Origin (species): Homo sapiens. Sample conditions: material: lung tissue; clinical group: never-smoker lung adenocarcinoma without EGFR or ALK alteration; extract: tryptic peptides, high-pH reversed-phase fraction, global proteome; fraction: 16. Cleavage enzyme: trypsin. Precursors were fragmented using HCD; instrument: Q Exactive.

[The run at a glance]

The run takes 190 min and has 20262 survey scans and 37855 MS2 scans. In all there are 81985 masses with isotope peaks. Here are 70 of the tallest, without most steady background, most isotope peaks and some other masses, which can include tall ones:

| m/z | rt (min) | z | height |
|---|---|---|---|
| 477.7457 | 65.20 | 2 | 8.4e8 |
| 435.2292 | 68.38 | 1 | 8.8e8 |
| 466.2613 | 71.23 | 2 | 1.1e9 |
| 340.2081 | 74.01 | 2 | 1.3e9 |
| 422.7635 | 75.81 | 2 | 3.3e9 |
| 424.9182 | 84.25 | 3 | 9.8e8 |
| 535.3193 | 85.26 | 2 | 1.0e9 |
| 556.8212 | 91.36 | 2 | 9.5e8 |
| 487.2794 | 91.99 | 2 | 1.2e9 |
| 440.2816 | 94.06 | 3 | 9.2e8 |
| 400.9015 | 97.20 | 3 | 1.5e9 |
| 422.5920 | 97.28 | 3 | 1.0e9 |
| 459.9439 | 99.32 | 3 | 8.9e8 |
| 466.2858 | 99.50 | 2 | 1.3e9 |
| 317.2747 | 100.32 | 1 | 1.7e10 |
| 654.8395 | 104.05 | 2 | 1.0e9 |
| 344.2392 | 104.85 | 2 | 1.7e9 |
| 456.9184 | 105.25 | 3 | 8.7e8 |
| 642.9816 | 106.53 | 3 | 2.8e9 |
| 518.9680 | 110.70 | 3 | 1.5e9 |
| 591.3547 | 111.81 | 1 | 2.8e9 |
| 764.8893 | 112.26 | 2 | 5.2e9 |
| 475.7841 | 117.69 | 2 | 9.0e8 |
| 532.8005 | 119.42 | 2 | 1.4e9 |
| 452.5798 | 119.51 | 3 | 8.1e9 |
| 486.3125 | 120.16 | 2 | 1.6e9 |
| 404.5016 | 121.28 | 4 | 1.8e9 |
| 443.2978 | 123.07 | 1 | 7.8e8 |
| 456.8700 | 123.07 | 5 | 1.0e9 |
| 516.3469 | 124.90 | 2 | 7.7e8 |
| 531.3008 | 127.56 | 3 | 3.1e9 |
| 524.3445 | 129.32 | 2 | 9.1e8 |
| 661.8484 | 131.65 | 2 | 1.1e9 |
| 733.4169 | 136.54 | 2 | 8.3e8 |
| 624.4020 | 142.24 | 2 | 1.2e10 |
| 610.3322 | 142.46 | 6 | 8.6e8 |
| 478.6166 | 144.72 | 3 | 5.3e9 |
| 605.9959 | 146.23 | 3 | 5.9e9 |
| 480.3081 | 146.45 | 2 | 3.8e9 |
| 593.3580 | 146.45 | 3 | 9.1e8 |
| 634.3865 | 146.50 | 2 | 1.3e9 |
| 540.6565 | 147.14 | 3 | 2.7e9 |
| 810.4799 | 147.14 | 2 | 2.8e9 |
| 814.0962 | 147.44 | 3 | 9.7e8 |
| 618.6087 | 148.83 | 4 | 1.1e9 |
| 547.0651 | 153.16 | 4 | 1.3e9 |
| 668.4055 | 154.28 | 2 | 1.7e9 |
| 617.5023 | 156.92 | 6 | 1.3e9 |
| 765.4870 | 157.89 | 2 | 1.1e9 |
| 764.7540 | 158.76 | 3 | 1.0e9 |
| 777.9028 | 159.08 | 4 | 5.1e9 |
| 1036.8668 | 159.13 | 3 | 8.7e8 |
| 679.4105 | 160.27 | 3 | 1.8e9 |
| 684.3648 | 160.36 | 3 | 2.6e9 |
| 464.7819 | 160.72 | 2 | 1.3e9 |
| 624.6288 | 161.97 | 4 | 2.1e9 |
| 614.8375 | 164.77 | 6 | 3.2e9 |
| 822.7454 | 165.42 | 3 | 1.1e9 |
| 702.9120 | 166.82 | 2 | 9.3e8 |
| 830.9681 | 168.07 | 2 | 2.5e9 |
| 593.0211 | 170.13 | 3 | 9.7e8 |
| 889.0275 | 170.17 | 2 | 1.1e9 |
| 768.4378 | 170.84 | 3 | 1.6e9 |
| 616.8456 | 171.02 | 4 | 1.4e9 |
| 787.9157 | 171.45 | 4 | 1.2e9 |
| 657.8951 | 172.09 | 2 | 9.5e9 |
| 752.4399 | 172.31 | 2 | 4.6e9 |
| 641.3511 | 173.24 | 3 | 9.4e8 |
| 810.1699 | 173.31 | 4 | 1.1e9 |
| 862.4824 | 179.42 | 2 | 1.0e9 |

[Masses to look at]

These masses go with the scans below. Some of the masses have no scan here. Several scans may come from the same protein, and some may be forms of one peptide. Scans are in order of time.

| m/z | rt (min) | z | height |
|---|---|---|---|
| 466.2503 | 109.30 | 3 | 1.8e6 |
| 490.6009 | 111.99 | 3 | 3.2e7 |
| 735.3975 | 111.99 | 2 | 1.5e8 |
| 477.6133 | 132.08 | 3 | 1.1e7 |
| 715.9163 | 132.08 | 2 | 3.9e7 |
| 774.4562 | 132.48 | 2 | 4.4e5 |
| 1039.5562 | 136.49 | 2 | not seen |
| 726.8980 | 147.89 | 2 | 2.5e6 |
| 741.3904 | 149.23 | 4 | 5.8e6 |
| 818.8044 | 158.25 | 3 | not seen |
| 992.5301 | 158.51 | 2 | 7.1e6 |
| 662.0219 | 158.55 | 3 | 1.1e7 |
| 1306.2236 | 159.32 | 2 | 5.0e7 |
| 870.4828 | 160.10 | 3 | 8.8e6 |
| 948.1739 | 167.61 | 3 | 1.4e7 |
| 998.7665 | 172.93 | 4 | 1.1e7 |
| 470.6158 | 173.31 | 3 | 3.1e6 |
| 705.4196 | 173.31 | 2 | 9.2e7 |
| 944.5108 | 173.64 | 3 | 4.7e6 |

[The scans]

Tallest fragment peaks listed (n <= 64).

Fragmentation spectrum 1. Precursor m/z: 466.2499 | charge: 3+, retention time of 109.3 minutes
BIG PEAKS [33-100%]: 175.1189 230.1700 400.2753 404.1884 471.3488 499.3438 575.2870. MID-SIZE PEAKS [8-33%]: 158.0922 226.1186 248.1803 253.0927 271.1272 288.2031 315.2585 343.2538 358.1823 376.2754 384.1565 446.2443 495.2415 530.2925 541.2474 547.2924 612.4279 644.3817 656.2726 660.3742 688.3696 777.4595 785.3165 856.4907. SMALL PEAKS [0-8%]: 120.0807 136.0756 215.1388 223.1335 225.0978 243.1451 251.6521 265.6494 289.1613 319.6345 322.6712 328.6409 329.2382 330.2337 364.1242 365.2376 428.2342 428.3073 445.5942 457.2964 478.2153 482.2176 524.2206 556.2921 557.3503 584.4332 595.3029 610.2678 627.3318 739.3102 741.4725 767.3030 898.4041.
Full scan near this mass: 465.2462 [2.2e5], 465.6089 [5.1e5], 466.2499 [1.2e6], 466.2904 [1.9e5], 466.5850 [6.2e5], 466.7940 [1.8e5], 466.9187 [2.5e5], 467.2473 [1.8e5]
Peak labels: 175.1189 y1; 289.1613 y2; 404.1884 y3; 541.2474 y4; 271.1272 y4²⁺; 656.2726 y5; 328.6409 y5²⁺; 785.3165 y6; 898.4041 y7; 343.2538 b1; 400.2753 b2; 499.3438 b3; 612.4279 b4; 741.4725 b5; 856.4907 b6; 158.0922 y1-NH3; 524.2206 y4-NH3; 319.6345 y5-H2O²⁺; 767.3030 y6-H2O; 384.1565 y6-H2O²⁺; 315.2585 a1; 471.3488 a3; 584.4332 a4; 225.0978 internal DH-CO; 253.0927 internal DH; 230.1700 cleaved tag
Putative IDs:
1) (+229.16)-LGVIEDHS(+27.99)NR: 90%

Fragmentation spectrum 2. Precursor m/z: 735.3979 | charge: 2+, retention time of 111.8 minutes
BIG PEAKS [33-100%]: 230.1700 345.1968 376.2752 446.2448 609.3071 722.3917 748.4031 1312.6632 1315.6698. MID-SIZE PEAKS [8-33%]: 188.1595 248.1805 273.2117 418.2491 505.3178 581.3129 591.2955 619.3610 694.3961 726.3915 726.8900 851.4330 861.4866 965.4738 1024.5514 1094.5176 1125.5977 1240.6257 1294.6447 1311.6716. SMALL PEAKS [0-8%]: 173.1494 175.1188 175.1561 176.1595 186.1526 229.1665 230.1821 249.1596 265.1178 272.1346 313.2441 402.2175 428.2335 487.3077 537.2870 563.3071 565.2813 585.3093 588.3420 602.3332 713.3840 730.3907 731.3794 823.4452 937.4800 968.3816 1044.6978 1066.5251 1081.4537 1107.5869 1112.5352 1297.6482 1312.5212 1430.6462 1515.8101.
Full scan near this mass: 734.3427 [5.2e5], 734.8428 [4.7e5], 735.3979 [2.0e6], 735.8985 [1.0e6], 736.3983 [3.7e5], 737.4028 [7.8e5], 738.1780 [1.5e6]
Peak labels: 376.2752 y1; 505.3178 y2; 619.3610 y3; 748.4031 y4; 861.4866 y5; 1024.5514 y6; 1125.5977 y7; 563.3071 y7²⁺; 345.1968 b1; 446.2448 b2; 609.3071 b3; 722.3917 b4; 851.4330 b5; 965.4738 b6; 1094.5176 b7; 487.3077 y2-H2O; 602.3332 y3-NH3; 730.3907 y4-H2O; 731.3794 y4-NH3; 1107.5869 y7-H2O; 428.2335 b2-H2O; 591.2955 b3-H2O; 418.2491 a2; 581.3129 a3; 694.3961 a4; 937.4800 a6; 1066.5251 a7; 726.3915 precursor-H2O²⁺; 726.8900 precursor-NH3²⁺; 265.1178 internal TY; 230.1700 cleaved tag
Putative IDs:
1) (+229.16)-DTYIENEK(+229.16): 99%

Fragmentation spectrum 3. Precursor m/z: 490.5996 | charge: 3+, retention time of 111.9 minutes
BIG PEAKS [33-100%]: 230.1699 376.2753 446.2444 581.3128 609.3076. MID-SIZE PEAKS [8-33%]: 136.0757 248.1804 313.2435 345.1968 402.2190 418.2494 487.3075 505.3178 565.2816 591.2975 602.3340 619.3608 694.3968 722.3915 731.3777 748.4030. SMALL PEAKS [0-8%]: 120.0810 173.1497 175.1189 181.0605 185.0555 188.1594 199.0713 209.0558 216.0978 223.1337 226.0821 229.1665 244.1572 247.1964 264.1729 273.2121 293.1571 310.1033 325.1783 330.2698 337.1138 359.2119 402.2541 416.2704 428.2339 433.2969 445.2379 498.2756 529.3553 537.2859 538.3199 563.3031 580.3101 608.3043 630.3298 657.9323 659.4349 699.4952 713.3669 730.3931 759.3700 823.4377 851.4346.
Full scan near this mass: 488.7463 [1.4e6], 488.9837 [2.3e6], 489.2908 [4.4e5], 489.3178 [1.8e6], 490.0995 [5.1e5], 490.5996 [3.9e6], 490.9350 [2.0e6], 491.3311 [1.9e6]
The same neutral mass as scan 2, at another charge and at about the same time. Shared peaks include scan 2's b3, b4, b5, y1, y2, y3, y4 and y7²⁺.
Peak labels: 376.2753 y1; 505.3178 y2; 619.3608 y3; 748.4030 y4; 563.3031 y7²⁺; 345.1968 b1; 446.2444 b2; 609.3076 b3; 722.3915 b4; 851.4346 b5; 487.3075 y2-H2O; 244.1572 y2-H2O²⁺; 602.3340 y3-NH3; 730.3931 y4-H2O; 731.3777 y4-NH3; 428.2339 b2-H2O; 591.2975 b3-H2O; 418.2494 a2; 581.3128 a3; 694.3968 a4; 823.4377 a5; 136.0757 immonium Y; 230.1699 cleaved tag
Putative IDs:
1) (+229.16)-DTYIENEK(+229.16): 99%

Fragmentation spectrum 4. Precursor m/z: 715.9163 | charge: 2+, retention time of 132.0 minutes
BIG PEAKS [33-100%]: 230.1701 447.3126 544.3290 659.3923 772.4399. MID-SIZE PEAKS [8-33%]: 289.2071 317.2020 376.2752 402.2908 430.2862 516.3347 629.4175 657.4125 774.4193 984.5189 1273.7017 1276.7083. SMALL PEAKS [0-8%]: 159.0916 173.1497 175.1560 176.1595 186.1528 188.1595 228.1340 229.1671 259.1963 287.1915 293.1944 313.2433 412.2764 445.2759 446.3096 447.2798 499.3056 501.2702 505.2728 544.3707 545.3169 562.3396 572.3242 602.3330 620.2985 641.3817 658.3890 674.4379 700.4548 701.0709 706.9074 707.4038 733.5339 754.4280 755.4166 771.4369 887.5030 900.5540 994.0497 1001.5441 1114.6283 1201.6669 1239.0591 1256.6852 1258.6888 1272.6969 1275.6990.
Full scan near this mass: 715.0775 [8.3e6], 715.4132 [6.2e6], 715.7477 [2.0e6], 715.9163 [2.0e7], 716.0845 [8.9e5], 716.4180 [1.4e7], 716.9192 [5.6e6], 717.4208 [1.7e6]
Peak labels: 376.2752 y1; 447.3126 y2; 562.3396 y3; 659.3923 y4; 774.4193 y5; 887.5030 y6; 1001.5441 y7; 1114.6283 y8; 317.2020 b1; 430.2862 b2; 544.3290 b3; 657.4125 b4; 772.4399 b5; 984.5189 b7; 545.3169 y3-NH3; 641.3817 y4-H2O; 412.2764 b2-H2O; 754.4280 b5-H2O; 755.4166 b5-NH3; 289.2071 a1; 402.2908 a2; 516.3347 a3; 629.4175 a4; 706.9074 precursor-H2O²⁺; 707.4038 precursor-NH3²⁺; 228.1340 internal LN; 230.1701 cleaved tag
Putative IDs:
1) (+229.16)-SLNIDPDAK(+229.16): 99%

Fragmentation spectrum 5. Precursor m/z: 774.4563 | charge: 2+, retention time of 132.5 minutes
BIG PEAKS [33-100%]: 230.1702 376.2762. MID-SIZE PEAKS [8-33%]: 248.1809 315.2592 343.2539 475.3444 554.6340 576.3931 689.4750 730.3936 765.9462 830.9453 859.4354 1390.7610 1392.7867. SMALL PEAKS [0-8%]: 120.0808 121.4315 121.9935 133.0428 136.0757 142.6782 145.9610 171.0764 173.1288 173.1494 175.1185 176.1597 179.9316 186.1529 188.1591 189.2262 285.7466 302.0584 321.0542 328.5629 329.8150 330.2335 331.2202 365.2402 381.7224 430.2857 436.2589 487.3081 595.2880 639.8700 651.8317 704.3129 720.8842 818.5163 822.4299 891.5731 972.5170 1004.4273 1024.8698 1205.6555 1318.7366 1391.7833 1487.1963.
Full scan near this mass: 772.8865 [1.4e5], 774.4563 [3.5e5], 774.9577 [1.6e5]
Peak labels: 376.2762 y1; 475.3444 y2; 576.3931 y3; 689.4750 y4; 818.5163 y5; 1205.6555 y9; 343.2539 b1; 430.2857 b2; 487.3081 b3; 730.3936 b5; 859.4354 b6; 972.5170 b7; 315.2592 a1; 765.9462 precursor-NH3²⁺; 230.1702 cleaved tag
Putative IDs:
1) (+229.16)-LSGNEELTVK(+229.16): 99%

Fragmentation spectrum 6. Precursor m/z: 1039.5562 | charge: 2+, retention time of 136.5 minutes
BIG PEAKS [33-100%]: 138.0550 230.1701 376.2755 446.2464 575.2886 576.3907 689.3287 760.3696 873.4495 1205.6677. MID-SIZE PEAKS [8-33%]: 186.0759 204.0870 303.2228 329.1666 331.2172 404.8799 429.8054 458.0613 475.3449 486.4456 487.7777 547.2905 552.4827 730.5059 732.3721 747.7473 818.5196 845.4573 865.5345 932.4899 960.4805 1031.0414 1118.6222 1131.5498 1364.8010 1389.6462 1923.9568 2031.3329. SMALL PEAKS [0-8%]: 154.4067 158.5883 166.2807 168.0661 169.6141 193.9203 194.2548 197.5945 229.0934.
Against scan 5, the neutral mass is about 530.20 Da heavier. The peaks in common include that scan's y1, y2, y3, y5 and y9. Shifted by that mass: that scan's b1 to 873.4495 (b6 here), b2 to 960.4805 (b7 here), b6 to 1389.6462 (b11 here).
Peak labels: 376.2755 y1; 475.3449 y2; 576.3907 y3; 818.5196 y5; 1118.6222 y8; 1205.6677 y9; 331.2172 b1; 446.2464 b2; 575.2886 b3; 689.3287 b4; 760.3696 b5; 873.4495 b6; 960.4805 b7; 1131.5498 b9; 1389.6462 b11; 303.2228 a1; 547.2905 a3; 732.3721 a5; 845.4573 a6; 932.4899 a7; 1031.0414 precursor-NH3²⁺; 230.1701 cleaved tag
Putative IDs:
1) (+229.16)-TDENALSGNEELTVK(+229.16): 99%

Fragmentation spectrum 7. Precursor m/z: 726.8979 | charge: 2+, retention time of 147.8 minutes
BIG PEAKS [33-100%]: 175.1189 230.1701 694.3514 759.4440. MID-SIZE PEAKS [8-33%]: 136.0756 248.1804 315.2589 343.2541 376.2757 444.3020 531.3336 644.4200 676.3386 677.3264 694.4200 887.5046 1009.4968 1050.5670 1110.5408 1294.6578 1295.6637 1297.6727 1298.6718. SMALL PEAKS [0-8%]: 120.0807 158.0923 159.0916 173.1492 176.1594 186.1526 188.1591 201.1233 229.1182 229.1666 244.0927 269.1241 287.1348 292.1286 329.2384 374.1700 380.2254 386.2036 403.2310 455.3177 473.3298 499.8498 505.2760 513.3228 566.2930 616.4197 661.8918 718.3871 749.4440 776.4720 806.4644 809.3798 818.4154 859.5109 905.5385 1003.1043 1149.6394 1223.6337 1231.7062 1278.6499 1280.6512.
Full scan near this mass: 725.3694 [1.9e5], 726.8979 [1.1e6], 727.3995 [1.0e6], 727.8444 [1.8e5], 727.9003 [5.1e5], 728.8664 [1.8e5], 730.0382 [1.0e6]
Peak labels: 175.1189 y1; 403.2310 y3; 566.2930 y4; 694.3514 y5; 809.3798 y6; 1009.4968 y8; 1110.5408 y9; 343.2541 b1; 444.3020 b2; 531.3336 b3; 644.4200 b4; 759.4440 b5; 887.5046 b6; 1050.5670 b7; 1149.6394 b8; 158.0923 y1-NH3; 287.1348 y2-NH3; 386.2036 y3-NH3; 676.3386 y5-H2O; 677.3264 y5-NH3; 513.3228 b3-H2O; 315.2589 a1; 616.4197 a4; 859.5109 a6; 718.3871 precursor-NH3²⁺; 201.1233 internal SL; 229.1182 internal LD; 244.0927 internal DQ; 292.1286 internal QY; 136.0756 immonium Y; 230.1701 cleaved tag
Putative IDs:
1) (+229.16)-ITSLDQYVER: 99%

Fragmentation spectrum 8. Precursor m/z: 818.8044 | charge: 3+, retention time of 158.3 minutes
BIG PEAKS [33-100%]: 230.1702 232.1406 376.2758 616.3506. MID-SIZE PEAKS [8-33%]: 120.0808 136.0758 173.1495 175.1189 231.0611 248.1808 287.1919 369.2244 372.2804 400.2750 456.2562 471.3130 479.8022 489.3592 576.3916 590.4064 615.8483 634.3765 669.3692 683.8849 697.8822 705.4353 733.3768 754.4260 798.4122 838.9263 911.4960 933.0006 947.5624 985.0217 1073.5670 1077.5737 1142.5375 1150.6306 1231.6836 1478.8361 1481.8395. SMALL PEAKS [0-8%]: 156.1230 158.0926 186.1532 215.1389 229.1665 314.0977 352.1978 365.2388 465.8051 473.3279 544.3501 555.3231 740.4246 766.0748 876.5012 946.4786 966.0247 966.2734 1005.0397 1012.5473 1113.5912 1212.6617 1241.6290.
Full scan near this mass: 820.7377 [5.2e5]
Peak labels: 376.2758 y1; 489.3592 y2; 590.4064 y3; 705.4353 y4; 947.5624 y6; 479.8022 b4²⁺; 1231.6836 b7; 616.3506 b7²⁺; 697.8822 b8²⁺; 754.4260 b9²⁺; 933.0006 b12²⁺; 287.1919 y3-NH3²⁺; 136.0758 immonium Y; 230.1702 cleaved tag
Putative IDs:
1) (+229.16)-LK(+229.16)EEASDYLELDTIK(+229.16): 99%

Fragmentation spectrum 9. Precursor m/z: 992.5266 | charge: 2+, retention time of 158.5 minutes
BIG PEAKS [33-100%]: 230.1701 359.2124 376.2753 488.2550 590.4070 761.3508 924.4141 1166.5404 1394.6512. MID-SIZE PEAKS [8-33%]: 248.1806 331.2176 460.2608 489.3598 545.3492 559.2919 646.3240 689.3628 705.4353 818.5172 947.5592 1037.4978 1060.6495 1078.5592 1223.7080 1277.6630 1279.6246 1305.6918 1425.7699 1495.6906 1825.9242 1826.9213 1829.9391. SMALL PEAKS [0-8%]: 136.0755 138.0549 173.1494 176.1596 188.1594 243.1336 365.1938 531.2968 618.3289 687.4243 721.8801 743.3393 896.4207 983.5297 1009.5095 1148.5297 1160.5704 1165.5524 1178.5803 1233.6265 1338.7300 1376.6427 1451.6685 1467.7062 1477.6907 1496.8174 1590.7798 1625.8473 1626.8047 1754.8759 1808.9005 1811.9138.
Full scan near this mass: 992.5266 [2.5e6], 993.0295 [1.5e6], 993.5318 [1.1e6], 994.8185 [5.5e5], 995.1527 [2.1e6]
Against scan 8, this peptide measures about 470.35 Da lighter. Shared peaks include that scan's y1, y2, y3, y4 and y6.
Peak labels: 376.2753 y1; 489.3598 y2; 590.4070 y3; 705.4353 y4; 818.5172 y5; 947.5592 y6; 1060.6495 y7; 1223.7080 y8; 1338.7300 y9; 1425.7699 y10; 1625.8473 y12; 359.2124 b1; 488.2550 b2; 559.2919 b3; 646.3240 b4; 761.3508 b5; 924.4141 b6; 1037.4978 b7; 1166.5404 b8; 1279.6246 b9; 1394.6512 b10; 1495.6906 b11; 687.4243 y4-H2O; 743.3393 b5-H2O; 1148.5297 b8-H2O; 1376.6427 b10-H2O; 1477.6907 b11-H2O; 1590.7798 b12-H2O; 331.2176 a1; 460.2608 a2; 531.2968 a3; 618.3289 a4; 896.4207 a6; 1009.5095 a7; 1467.7062 a11; 983.5297 precursor-H2O²⁺; 243.1336 internal LE; 136.0755 immonium Y; 230.1701 cleaved tag
Putative IDs:
1) (+229.16)-EEASDYLELDTIK(+229.16): 99%

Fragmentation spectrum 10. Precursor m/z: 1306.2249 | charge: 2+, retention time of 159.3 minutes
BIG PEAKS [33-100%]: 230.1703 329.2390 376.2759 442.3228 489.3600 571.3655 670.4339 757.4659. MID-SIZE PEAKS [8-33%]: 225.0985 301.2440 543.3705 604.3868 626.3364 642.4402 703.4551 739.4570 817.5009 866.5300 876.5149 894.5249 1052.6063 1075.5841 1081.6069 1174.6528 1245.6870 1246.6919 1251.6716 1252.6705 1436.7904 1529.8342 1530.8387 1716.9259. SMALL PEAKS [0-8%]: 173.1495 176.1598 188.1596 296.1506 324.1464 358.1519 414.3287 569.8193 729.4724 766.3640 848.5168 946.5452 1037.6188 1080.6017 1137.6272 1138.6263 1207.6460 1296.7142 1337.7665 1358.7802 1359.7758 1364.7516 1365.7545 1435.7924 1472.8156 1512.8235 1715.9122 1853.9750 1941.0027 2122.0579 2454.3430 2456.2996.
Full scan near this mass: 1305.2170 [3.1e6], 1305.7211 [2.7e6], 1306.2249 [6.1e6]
Peak labels: 376.2759 y1; 489.3600 y2; 604.3868 y3; 703.4551 y4; 817.5009 y5; 946.5452 y6; 1075.5841 y7; 1174.6528 y8; 1245.6870 y9; 1358.7802 y10; 1472.8156 y11; 1529.8342 y12; 1715.9122 y13; 329.2390 b1; 442.3228 b2; 571.3655 b3; 670.4339 b4; 757.4659 b5; 894.5249 b6; 1080.6017 b7; 1137.6272 b8; 1251.6716 b9; 626.3364 b9²⁺; 1364.7516 b10; 1435.7924 b11; 1512.8235 y12-NH3; 739.4570 b5-H2O; 876.5149 b6-H2O; 301.2440 a1; 414.3287 a2; 543.3705 a3; 642.4402 a4; 729.4724 a5; 866.5300 a6; 1052.6063 a7; 1296.7142 precursor-NH3²⁺; 225.0985 internal SH; 296.1506 internal HW-CO; 324.1464 internal HW; 358.1519 internal WGN; 230.1703 cleaved tag; 1081.6069 b7 M+1; 1138.6263 b8 M+1; 1246.6919 y9 M+1; 1252.6705 b9 M+1; 1359.7758 y10 M+1; 1365.7545 b10 M+1; 1436.7904 b11 M+1; 1530.8387 y12 M+1; 1716.9259 y13 M+1
Putative IDs:
1) (+229.16)-VIEVSHWGNIAVEENVDLK(+229.16) isolated at M+2: 99%

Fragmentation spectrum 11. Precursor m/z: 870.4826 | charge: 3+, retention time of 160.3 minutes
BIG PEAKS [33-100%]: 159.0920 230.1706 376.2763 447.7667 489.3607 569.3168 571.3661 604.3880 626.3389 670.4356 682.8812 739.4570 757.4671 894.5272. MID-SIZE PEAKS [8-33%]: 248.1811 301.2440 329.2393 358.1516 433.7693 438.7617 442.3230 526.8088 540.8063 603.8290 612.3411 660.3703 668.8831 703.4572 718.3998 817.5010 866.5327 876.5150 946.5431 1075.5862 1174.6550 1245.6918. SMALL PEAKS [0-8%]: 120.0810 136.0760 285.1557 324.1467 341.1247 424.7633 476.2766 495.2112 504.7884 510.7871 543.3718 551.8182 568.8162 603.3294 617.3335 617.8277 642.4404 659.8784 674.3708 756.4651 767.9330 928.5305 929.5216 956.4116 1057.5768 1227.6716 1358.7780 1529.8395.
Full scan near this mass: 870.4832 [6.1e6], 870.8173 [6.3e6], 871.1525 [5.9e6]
Peak labels: 376.2763 y1; 489.3607 y2; 604.3880 y3; 703.4572 y4; 817.5010 y5; 946.5431 y6; 1075.5862 y7; 1174.6550 y8; 1245.6918 y9; 1358.7780 y10; 1529.8395 y12; 329.2393 b1; 442.3230 b2; 571.3661 b3; 670.4356 b4; 757.4671 b5; 894.5272 b6; 447.7667 b6²⁺; 540.8063 b7²⁺; 569.3168 b8²⁺; 626.3389 b9²⁺; 682.8812 b10²⁺; 718.3998 b11²⁺; 767.9330 b12²⁺; 928.5305 y6-H2O; 929.5216 y6-NH3; 1057.5768 y7-H2O; 1227.6716 y9-H2O; 739.4570 b5-H2O; 876.5150 b6-H2O; 438.7617 b6-H2O²⁺; 617.3335 b9-H2O²⁺; 617.8277 b9-NH3²⁺; 674.3708 b10-NH3²⁺; 301.2440 a1; 543.3718 a3; 642.4404 a4; 866.5327 a6; 285.1557 internal GNI; 324.1467 internal HW; 358.1516 internal WGN; 495.2112 internal HWGN; 159.0920 immonium W; 230.1706 cleaved tag
Putative IDs:
1) (+229.16)-VIEVSHWGNIAVEENVDLK(+229.16): 99%

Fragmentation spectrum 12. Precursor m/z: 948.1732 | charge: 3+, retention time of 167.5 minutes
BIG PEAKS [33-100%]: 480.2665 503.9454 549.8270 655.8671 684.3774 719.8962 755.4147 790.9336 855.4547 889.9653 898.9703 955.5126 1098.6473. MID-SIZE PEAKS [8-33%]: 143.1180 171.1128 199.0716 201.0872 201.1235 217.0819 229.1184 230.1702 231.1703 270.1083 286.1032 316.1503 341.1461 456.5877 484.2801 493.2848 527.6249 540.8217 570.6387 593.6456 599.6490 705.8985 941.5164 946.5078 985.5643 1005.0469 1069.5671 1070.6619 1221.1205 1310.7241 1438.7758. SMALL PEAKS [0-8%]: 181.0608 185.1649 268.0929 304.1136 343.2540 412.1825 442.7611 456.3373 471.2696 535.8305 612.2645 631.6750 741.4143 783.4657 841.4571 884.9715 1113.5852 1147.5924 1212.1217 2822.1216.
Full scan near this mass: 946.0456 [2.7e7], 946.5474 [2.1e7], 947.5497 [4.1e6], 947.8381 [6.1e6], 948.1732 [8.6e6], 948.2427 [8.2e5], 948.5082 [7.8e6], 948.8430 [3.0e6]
Peak labels: no ion series assigned
Putative IDs: no peptide assigned

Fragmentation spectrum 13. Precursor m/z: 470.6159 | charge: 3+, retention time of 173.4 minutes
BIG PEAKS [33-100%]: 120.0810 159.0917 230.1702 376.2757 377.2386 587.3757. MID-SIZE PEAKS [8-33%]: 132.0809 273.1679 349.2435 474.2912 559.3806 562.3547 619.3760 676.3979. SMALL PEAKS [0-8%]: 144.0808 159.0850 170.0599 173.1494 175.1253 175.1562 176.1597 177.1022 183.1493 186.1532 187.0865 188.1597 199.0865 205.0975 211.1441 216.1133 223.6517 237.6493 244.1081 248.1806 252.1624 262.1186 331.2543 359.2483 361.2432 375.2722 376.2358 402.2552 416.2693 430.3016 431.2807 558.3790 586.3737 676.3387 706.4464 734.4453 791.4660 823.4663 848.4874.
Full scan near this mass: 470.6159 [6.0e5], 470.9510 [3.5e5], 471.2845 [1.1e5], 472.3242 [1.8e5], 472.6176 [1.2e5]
Peak labels: 376.2757 y1; 562.3547 y2; 619.3760 y3; 676.3979 y4; 823.4663 y5; 377.2386 b1; 474.2912 b2; 587.3757 b3; 734.4453 b4; 791.4660 b5; 848.4874 b6; 359.2483 y1-NH3; 273.1679 y2-NH3²⁺; 349.2435 a1; 559.3806 a3; 706.4464 a4; 177.1022 internal FG-CO; 183.1493 internal PL-CO; 205.0975 internal FG; 211.1441 internal PL; 216.1133 internal GW-CO; 244.1081 internal GW; 262.1186 internal FGG; 120.0810 immonium F; 159.0917 immonium W; 230.1702 cleaved tag
Putative IDs:
1) (+229.16)-FPLFGGWK(+229.16): 99%

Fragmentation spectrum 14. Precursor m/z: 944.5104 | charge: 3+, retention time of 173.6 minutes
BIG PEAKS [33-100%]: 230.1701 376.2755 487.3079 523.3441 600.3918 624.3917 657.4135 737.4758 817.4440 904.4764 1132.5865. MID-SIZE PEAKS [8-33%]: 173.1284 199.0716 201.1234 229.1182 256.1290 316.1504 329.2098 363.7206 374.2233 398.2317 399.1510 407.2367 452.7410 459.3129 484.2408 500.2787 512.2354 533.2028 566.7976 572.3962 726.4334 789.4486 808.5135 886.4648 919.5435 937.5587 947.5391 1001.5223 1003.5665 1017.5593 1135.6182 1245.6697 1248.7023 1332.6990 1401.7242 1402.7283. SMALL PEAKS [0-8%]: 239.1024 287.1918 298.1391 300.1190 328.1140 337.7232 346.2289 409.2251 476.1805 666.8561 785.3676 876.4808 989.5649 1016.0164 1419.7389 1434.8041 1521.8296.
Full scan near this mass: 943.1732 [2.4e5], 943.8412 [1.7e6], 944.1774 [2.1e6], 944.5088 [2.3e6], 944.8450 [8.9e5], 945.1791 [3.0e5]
Peak labels: 376.2755 y1; 523.3441 y2; 624.3917 y3; 737.4758 y4; 808.5135 y5; 937.5587 y6; 287.1918 b1; 374.2233 b2; 487.3079 b3; 600.3918 b4; 657.4135 b5; 817.4440 b6; 904.4764 b7; 1017.5593 b8; 1132.5865 b9; 1245.6697 b10; 1332.6990 b11; 1419.7389 b12; 919.5435 y6-H2O; 1135.6182 y8-CH4SO; 1248.7023 y9-CH4SO; 1434.8041 y11-CH4SO; 1521.8296 y12-CH4SO; 886.4648 b7-H2O; 1401.7242 b12-H2O; 346.2289 a2; 459.3129 a3; 572.3962 a4; 789.4486 a6; 876.4808 a7; 989.5649 a8; 173.1284 internal SL-CO; 201.1234 internal SL; 229.1182 internal ID; 298.1391 internal SID-H2O; 316.1504 internal SID; 476.1805 internal C(+57.02)SID; 230.1701 cleaved tag; 1402.7283 b12-H2O M+1
Putative IDs:
1) (+229.16)-GSLLGC(+57.02)SIDISSVLDM(+15.99)EAITFK(+229.16) isolated at M+1: 90%

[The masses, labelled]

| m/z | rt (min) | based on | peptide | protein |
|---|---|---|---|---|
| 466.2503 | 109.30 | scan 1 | (+229.16)-LGVIEDHS(+27.99)NR | HSP90B1 (or a close relative) |
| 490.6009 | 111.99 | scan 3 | (+229.16)-DTYIENEK(+229.16) | RPN1 |
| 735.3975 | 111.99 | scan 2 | (+229.16)-DTYIENEK(+229.16) | RPN1 |
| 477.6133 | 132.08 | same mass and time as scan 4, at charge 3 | (+229.16)-SLNIDPDAK(+229.16) | HSP90B1 |
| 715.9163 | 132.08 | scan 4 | (+229.16)-SLNIDPDAK(+229.16) | HSP90B1 |
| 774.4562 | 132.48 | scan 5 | (+229.16)-LSGNEELTVK(+229.16) | HSP90B1 |
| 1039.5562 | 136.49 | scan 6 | (+229.16)-TDENALSGNEELTVK(+229.16) | HSP90B1 |
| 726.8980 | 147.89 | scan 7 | (+229.16)-ITSLDQYVER | HSP90B1 |
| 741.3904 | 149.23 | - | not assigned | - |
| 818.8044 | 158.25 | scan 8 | (+229.16)-LK(+229.16)EEASDYLELDTIK(+229.16) | HSP90B1 |
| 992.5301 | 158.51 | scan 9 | (+229.16)-EEASDYLELDTIK(+229.16) | HSP90B1 |
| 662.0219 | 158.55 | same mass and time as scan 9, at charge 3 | (+229.16)-EEASDYLELDTIK(+229.16) | HSP90B1 |
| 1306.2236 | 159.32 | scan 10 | (+229.16)-VIEVSHWGNIAVEENVDLK(+229.16) isolated at M+2 | RPN1 |
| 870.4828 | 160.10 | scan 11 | (+229.16)-VIEVSHWGNIAVEENVDLK(+229.16) | RPN1 |
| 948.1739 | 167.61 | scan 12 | not assigned | - |
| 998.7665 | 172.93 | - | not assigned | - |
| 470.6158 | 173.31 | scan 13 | (+229.16)-FPLFGGWK(+229.16) | RPN1 |
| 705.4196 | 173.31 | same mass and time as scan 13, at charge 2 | (+229.16)-FPLFGGWK(+229.16) | RPN1 |
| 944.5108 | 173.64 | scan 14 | (+229.16)-GSLLGC(+57.02)SIDISSVLDM(+15.99)EAITFK(+229.16) isolated at M+1 | CAPN1 |

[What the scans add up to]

- Scans 1, 4, 5, 6, 7, 8 and 9: 7 peptides of Endoplasmin (HSP90B1, P14625). These scans cover residues 121-135, 251-265, 494-503, 521-530 and 746-754 of its 803 residues. 1 of the peptides could also come from a close relative.
- Scans 2, 3, 10, 11 and 13: 3 peptides of Dolichyl-diphosphooligosaccharide--protein glycosyltransferase subunit 1 (RPN1, P04843). These scans cover residues 233-251, 320-327 and 580-587 of its 607 residues.